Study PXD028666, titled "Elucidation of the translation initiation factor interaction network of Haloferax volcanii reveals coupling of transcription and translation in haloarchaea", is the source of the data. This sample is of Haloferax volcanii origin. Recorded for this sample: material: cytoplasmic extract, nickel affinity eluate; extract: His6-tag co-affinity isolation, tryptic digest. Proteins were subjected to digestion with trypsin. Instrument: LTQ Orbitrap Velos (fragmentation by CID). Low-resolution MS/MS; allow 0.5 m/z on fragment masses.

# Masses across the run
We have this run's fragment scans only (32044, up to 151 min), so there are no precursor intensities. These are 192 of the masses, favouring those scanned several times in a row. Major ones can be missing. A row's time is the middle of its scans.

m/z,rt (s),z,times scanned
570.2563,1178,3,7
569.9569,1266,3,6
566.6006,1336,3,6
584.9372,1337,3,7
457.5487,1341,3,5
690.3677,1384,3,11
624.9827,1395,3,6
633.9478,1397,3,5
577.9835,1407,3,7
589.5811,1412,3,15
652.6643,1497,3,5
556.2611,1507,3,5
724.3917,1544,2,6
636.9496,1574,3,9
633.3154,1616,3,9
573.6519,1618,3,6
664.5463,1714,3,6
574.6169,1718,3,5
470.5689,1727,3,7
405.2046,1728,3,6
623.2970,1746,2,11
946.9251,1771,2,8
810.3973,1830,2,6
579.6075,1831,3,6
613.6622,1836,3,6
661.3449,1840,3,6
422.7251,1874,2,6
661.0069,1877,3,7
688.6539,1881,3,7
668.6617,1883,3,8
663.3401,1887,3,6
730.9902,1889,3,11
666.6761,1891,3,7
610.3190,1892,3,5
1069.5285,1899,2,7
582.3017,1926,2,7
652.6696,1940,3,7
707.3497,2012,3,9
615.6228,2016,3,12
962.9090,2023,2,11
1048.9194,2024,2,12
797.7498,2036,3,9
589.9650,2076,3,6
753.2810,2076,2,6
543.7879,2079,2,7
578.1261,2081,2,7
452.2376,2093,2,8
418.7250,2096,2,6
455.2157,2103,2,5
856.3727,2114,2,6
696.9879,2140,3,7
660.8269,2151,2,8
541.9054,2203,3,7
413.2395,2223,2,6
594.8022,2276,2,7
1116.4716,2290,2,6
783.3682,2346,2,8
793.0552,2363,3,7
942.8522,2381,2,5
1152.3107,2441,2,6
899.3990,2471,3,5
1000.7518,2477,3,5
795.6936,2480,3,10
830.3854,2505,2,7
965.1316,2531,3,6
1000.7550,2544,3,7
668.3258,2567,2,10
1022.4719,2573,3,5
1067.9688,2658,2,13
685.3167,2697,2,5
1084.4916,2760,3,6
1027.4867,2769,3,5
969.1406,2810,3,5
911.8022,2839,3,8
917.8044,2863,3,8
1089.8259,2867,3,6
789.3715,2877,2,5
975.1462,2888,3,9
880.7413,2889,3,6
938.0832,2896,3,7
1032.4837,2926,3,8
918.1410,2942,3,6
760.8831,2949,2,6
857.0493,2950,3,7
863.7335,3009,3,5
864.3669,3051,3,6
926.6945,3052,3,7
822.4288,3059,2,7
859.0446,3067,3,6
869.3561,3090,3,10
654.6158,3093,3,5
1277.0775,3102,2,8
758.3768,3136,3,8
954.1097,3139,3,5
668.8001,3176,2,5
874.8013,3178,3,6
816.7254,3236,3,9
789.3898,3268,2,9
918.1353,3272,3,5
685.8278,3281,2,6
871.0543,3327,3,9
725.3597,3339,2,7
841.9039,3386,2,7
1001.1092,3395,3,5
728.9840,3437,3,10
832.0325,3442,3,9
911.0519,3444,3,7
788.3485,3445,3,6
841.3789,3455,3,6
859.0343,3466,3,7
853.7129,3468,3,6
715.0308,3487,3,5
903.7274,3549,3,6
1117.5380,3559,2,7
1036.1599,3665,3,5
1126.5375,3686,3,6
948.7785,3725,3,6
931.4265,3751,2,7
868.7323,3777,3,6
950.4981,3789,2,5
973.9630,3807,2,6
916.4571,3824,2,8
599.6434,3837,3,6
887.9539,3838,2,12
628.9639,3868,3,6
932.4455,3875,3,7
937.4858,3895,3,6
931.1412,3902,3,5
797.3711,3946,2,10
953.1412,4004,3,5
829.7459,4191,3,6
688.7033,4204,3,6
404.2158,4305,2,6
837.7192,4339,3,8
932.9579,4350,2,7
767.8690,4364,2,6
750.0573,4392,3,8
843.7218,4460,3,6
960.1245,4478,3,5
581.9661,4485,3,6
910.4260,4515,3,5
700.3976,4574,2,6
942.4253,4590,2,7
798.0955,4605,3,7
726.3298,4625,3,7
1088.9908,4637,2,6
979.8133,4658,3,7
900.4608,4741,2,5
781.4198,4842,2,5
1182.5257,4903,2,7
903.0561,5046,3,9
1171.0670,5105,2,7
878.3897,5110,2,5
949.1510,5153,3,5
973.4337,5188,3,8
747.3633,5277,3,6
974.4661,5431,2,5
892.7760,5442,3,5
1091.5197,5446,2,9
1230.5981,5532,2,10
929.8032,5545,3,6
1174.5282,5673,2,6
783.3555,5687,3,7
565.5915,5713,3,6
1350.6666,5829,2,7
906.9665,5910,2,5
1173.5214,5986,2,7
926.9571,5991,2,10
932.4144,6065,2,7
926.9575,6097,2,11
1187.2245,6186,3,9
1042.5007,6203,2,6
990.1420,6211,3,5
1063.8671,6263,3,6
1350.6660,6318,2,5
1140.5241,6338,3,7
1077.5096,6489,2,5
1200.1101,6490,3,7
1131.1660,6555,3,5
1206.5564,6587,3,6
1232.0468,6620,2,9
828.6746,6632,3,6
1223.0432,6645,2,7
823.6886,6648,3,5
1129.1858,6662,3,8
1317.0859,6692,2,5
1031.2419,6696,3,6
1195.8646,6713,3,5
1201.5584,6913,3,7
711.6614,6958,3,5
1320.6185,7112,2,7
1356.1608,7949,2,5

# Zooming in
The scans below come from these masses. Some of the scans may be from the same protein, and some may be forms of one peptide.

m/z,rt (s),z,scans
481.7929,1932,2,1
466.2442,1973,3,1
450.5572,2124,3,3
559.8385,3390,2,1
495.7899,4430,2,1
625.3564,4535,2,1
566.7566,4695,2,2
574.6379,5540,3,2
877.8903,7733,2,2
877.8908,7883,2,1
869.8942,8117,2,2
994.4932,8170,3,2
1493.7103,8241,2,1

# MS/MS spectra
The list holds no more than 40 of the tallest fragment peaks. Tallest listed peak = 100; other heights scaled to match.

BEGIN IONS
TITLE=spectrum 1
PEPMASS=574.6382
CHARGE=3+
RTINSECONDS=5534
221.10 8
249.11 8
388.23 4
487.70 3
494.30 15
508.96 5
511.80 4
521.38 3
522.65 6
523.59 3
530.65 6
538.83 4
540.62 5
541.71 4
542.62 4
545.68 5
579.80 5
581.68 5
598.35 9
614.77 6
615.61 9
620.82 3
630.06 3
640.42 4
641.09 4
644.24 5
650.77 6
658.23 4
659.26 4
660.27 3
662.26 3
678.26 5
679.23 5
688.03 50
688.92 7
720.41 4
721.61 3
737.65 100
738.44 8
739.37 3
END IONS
Labelled peaks:
ion	m/z
a2	221.10
b2	249.11
y4	494.30
y6	678.26
y13++	688.03
y14++	737.65
Proposed peptide: TFVGDRPTGILAGFDR, 0.90
Source protein: Uncharacterized protein (FQA18_14050, A0A6C0UXR8)

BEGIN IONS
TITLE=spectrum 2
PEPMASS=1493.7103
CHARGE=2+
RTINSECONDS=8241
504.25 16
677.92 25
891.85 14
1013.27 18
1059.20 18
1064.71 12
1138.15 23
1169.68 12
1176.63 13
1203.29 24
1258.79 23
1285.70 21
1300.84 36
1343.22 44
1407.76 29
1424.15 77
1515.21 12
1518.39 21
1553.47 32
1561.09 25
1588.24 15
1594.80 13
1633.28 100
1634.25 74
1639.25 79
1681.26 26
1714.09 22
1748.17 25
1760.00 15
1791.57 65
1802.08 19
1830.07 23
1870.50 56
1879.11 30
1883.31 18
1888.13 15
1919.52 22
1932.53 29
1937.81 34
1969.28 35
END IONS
Labelled peaks: no assignments
Proposed peptide: unknown

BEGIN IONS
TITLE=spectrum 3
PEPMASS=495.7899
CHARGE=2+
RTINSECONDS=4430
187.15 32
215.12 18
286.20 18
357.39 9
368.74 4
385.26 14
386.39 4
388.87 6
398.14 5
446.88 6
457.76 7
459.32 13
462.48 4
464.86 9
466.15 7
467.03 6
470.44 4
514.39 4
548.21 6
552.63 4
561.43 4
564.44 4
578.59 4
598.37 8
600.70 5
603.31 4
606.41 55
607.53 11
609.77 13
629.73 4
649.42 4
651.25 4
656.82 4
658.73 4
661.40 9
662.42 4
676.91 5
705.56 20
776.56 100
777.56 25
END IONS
Labelled peaks:
ion	m/z
a2	187.15
b2	215.12
b3	286.20
b4	385.26
b4 M+1	386.39
y7++	388.87
y4	459.32
b5-H2O	514.39
y5	606.41
y5 M+1	607.53
y6	705.56
y7	776.56
y7 M+1	777.56
Proposed peptide: TIAVFNAVR, 0.99
Source protein: Phosphomevalonate decarboxylase (mvaD, D4GXZ3)

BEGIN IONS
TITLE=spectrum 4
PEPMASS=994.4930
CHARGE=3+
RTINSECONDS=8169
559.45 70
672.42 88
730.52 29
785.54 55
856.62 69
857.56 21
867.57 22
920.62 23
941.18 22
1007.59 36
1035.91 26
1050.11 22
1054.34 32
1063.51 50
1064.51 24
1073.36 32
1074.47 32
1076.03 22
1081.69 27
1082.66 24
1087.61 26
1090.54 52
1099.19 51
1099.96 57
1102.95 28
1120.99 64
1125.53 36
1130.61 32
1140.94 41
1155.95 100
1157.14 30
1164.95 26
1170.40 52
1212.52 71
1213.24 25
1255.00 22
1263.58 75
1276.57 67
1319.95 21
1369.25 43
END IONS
Labelled peaks:
ion	m/z
y5	559.45
y6	672.42
b13-H2O++	730.52
y7	785.54
y8	856.62
b19++ or y20++	1063.51
y10-NH3	1081.69
b20++	1099.19
y21++	1120.99
b21++	1155.95
y22++	1170.40
b22++	1212.52
y23++	1263.58
b23++	1276.57
y24++	1319.95
Proposed peptide: TEILWVDPVGHDDFSGDIEALLQNAAR, 0.90
Source protein: Hydantoin racemase (JK351_17775, A0A8T5C597)

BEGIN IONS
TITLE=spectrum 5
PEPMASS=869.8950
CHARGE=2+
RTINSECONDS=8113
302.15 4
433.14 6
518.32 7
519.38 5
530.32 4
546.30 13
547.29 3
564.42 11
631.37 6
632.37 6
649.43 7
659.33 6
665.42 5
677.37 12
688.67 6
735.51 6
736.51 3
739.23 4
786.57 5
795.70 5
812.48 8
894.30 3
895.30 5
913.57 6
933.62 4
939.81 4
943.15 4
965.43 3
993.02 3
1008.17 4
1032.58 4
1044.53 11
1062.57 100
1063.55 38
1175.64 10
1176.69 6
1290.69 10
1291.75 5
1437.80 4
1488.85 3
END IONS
Labelled peaks:
ion	m/z
b3	302.15
b5-H2O	546.30
b5	564.42
y5-NH3	631.37
a6	649.43
b6-H2O	659.33
b6	677.37
y6	735.51
y6 M+1	736.51
y8	965.43
y9-H2O	1044.53
y9	1062.57
y9 M+1	1063.55
y10	1175.64
y10 M+1	1176.69
y11	1290.69
y11 M+1	1291.75
y12	1437.80
b13	1488.85
Proposed peptide: MGLFDIPDDSHLFTM, 0.99
Source protein: DUF357 domain-containing protein (FQA18_16700, A0A558G503)

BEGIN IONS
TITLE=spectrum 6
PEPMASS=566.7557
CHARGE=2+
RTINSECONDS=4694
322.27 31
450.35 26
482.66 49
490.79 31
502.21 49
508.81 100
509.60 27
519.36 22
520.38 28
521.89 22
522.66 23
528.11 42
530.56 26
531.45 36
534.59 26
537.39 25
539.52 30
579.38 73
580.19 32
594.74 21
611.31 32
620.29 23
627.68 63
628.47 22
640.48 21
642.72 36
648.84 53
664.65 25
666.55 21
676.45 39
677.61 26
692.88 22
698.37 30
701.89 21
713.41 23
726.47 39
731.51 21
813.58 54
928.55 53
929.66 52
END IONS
Labelled peaks:
ion	m/z
y2	322.27
y3	450.35
y4	579.38
y4 M+1	580.19
y5	726.47
y6	813.58
y7	928.55
Proposed peptide: GFDSFEQFR, 0.90
Source protein: Uncharacterized protein (FQA18_14050, A0A6C0UXR8)

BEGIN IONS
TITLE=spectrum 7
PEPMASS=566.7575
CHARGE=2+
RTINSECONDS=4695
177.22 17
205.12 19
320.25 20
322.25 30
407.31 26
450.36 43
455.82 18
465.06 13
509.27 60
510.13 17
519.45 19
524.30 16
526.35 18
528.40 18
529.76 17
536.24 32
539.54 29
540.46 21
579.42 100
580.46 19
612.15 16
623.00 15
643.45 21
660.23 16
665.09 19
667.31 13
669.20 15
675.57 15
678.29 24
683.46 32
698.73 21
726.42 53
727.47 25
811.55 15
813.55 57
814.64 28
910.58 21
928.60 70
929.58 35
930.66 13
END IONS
Same precursor as scan 6 and at about the same time. Shared peaks include that scan's y2, y3, y4, y5, y6 and y7.
Labelled peaks:
ion	m/z
a2	177.22
b2	205.12
b3	320.25
y2	322.25
b4	407.31
y3	450.36
y7++	465.06
a5	526.35
b5-H2O	536.24
y4	579.42
y4 M+1	580.46
b6	683.46
y5	726.42
y5 M+1	727.47
b7	811.55
y6	813.55
y6 M+1	814.64
y7	928.60
y7 M+1	929.58
Proposed peptide: GFDSFEQFR, 0.99
Source protein: Uncharacterized protein (FQA18_14050, A0A6C0UXR8)

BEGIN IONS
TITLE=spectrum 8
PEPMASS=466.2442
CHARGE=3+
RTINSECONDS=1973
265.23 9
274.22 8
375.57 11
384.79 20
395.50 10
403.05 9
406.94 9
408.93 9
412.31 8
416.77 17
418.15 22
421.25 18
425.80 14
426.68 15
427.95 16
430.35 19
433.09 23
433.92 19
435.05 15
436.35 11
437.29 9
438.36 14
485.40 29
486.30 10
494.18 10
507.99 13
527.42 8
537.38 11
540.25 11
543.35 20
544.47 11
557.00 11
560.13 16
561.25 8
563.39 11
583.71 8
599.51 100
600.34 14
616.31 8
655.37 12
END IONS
Labelled peaks:
ion	m/z
y2	274.22
y6++	384.79
b9++	436.35
b5 or y9++	485.40
y11++	599.51
y5	655.37
Proposed peptide: AKLDGSGLEDHVR, 0.99
Source protein: HD domain-containing protein (G3A49_09035, A0A8T5CHU9)

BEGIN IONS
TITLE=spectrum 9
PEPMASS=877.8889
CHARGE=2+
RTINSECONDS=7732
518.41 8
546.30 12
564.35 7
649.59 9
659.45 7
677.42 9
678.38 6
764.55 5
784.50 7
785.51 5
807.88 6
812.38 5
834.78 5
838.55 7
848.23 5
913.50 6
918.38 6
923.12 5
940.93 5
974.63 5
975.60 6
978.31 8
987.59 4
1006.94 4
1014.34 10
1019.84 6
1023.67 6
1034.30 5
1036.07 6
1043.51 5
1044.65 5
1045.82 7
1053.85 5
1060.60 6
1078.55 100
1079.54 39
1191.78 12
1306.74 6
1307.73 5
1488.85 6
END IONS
Compared with scan 5, this peptide measures about 15.99 Da heavier. Shared peaks include scan 5's b5, b6 and b13. Moved by the same mass: scan 5's y9 to 1078.55, y10 to 1191.78, y11 to 1306.74.
Labelled peaks:
ion	m/z
b5-H2O	546.30
b5	564.35
a6	649.59
b6-H2O	659.45
b6	677.42
y9-H2O	1060.60
y9	1078.55
y9 M+1	1079.54
y10	1191.78
y11	1306.74
y11 M+1	1307.73
b13	1488.85
Proposed peptide: MGLFDIPDDSHLFTM[+15.9949], 0.90
Source protein: DUF357 domain-containing protein (FQA18_16700, A0A558G503)

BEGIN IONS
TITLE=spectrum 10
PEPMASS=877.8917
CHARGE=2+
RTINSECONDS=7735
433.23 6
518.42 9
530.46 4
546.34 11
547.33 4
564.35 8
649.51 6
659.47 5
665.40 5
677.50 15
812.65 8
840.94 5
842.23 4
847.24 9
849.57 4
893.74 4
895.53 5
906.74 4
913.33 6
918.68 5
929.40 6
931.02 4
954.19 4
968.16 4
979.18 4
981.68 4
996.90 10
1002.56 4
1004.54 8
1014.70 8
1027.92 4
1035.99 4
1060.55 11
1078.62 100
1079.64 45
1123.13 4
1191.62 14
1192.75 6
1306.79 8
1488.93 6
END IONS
The same precursor as scan 9 and at about the same time. The peaks in common include that scan's b5, b6, b13, y9, y10 and y11.
Labelled peaks:
ion	m/z
b5-H2O	546.34
b5	564.35
a6	649.51
b6-H2O	659.47
b6	677.50
y14++	812.65
y8	981.68
b9	1004.54
y9-H2O	1060.55
y9	1078.62
y9 M+1	1079.64
y10	1191.62
y10 M+1	1192.75
y11	1306.79
b13	1488.93
Proposed peptide: MGLFDIPDDSHLFTM[+15.9949], 0.99
Source protein: DUF357 domain-containing protein (FQA18_16700, A0A558G503)

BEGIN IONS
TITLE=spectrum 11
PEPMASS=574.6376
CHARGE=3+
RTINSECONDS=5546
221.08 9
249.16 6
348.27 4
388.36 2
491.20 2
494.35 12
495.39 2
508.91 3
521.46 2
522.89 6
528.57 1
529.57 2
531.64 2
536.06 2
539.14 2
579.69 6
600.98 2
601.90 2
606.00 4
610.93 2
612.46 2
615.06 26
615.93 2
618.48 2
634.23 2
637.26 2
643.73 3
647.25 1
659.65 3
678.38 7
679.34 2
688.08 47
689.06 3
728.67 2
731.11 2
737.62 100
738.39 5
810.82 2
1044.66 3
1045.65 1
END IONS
The same precursor as scan 1 and at about the same time. Recurring here: that scan's b2, y4, y6, y13++ and y14++.
Labelled peaks:
ion	m/z
a2	221.08
b2	249.16
b3	348.27
y4	494.35
y4 M+1	495.39
b10++	522.89
b11++	579.69
b12-H2O++	606.00
b12++	615.06
b13++	643.73
y12++	659.65
y6	678.38
y6 M+1	679.34
y13++	688.08
y14++	737.62
b10	1044.66
b10 M+1	1045.65
Proposed peptide: TFVGDRPTGILAGFDR, 0.99
Source protein: Uncharacterized protein (FQA18_14050, A0A6C0UXR8)

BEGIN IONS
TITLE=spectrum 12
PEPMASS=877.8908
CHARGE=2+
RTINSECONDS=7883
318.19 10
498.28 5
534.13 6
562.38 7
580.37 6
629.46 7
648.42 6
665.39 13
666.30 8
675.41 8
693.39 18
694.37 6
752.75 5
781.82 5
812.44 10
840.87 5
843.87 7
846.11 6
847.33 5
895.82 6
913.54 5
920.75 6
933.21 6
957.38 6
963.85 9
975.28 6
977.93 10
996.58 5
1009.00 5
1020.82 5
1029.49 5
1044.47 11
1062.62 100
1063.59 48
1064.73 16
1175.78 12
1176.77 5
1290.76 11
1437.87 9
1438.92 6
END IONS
Compared with scan 5, the neutral mass is about 15.99 Da heavier. The peaks in common include scan 5's y9, y10, y11 and y12. Shifted by that mass: that scan's b3 to 318.19, b5 to 580.37, b6 to 693.39.
Labelled peaks:
ion	m/z
b3	318.19
b5-H2O	562.38
b5	580.37
y5	648.42
a6	665.39
b6-H2O	675.41
b6	693.39
b6 M+1	694.37
b9	1020.82
y9-H2O	1044.47
y9	1062.62
y9 M+1	1063.59
y10	1175.78
y10 M+1	1176.77
y11	1290.76
y12	1437.87
y12 M+1	1438.92
Proposed peptide: M[+15.9949]GLFDIPDDSHLFTM, 0.99
Source protein: DUF357 domain-containing protein (FQA18_16700, A0A558G503)

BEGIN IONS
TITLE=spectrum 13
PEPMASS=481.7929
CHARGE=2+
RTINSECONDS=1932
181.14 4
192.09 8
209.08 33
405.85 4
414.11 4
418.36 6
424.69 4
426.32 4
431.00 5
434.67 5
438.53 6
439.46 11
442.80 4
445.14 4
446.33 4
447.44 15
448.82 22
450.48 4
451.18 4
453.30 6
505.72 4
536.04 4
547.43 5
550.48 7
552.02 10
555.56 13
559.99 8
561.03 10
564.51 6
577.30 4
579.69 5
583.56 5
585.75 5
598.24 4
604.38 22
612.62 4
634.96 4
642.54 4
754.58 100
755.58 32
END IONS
Labelled peaks:
ion	m/z
a2	181.14
b2-NH3	192.09
b2	209.08
b5	547.43
b6	604.38
y7	754.58
y7 M+1	755.58
Proposed peptide: AHPIQGLVK, 0.95
Source protein: Phosphomevalonate decarboxylase (mvaD, D4GXZ3)

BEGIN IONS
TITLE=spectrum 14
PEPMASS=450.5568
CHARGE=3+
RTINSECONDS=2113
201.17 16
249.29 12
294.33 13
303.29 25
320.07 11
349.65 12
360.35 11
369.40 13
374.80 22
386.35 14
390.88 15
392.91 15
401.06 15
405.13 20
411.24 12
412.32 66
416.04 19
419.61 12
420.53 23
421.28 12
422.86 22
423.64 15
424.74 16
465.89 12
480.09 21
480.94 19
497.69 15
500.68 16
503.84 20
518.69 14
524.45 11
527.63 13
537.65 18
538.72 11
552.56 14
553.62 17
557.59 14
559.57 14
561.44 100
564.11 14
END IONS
Labelled peaks:
ion	m/z
a2	201.17
y5++	294.33
y3	303.29
y10+++	412.32
y7++	422.86
b8++	524.45
y9++	561.44
Proposed peptide: DLYNKEFHAGR, 0.40
Source protein: Leucine--tRNA ligase (leuS, A0A8T5CLN3), if the peptide is right

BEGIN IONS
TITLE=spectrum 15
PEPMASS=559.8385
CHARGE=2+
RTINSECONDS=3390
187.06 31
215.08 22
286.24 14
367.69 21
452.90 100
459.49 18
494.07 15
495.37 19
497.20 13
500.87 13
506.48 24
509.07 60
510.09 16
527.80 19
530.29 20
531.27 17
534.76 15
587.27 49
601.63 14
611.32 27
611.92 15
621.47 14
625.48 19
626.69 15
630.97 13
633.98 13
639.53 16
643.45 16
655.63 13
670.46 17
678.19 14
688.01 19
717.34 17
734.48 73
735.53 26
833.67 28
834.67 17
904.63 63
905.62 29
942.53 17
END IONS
Compared with scan 3, the neutral mass is about 128.10 Da heavier. The peaks in common include that scan's b2 and b3. Shifted by that mass, divided by the ion's charge: that scan's y4 to 587.27 (y5 here), y5 to 734.48 (y6 here), y6 to 833.67 (y7 here), y7 to 904.63 (y8 here), y7++ to 452.90 (y8++ here).
Labelled peaks:
ion	m/z
a2	187.06
b2	215.08
b3	286.24
y6++	367.69
y8++	452.90
y9++	509.07
y5	587.27
b7	717.34
y6	734.48
y6 M+1	735.53
y7	833.67
y7 M+1	834.67
y8	904.63
y8 M+1	905.62
Proposed peptide: TIAVFNAVRK, 0.99
Source protein: Phosphomevalonate decarboxylase (mvaD, D4GXZ3)

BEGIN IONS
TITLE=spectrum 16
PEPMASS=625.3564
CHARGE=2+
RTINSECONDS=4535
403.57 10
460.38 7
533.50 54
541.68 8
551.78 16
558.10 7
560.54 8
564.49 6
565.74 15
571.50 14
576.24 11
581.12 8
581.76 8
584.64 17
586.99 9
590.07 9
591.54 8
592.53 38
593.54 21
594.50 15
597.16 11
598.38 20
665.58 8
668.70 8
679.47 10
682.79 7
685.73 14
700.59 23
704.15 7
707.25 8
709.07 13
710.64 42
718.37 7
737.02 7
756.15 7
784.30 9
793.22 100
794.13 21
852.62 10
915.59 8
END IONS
Labelled peaks:
ion	m/z
y9++	533.50
y10++	590.07
b8	852.62
Proposed peptide: AIPFRPAVHLE, 0.70
Source protein: Leucine--tRNA ligase (leuS, A0A8T5CLN3), if the peptide is right

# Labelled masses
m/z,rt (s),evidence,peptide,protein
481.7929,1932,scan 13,AHPIQGLVK,mvaD
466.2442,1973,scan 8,AKLDGSGLEDHVR,HD domain-containing protein (A0A8T5CHU9)
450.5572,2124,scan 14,DLYNKEFHAGR (only a guess),"leuS, if the peptide is right"
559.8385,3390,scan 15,TIAVFNAVRK,mvaD
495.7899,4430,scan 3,TIAVFNAVR,mvaD
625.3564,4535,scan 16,AIPFRPAVHLE (uncertain),"leuS, if the peptide is right"
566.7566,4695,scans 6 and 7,GFDSFEQFR,Uncharacterized protein (A0A6C0UXR8)
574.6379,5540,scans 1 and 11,TFVGDRPTGILAGFDR,Uncharacterized protein (A0A6C0UXR8)
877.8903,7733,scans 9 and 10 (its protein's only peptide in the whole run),MGLFDIPDDSHLFTM[+15.9949],DUF357 domain-containing protein (A0A558G503) (rests on one peptide)
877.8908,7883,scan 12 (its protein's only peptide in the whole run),M[+15.9949]GLFDIPDDSHLFTM,DUF357 domain-containing protein (A0A558G503) (rests on one peptide)
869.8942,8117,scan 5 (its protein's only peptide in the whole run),MGLFDIPDDSHLFTM,DUF357 domain-containing protein (A0A558G503) (rests on one peptide)
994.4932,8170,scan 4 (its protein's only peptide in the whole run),TEILWVDPVGHDDFSGDIEALLQNAAR,Hydantoin racemase (A0A8T5C597) (rests on one peptide)
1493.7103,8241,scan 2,not assigned,-

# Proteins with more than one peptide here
- Scans 1, 6, 7 and 11: 2 peptides of Uncharacterized protein (FQA18_14050, A0A6C0UXR8). These scans cover residues 80-104 of its 140 residues.
- Scans 3, 13 and 15: 3 peptides of Phosphomevalonate decarboxylase (mvaD, D4GXZ3). These scans cover residues 7-15 and 254-263 of its 324 residues.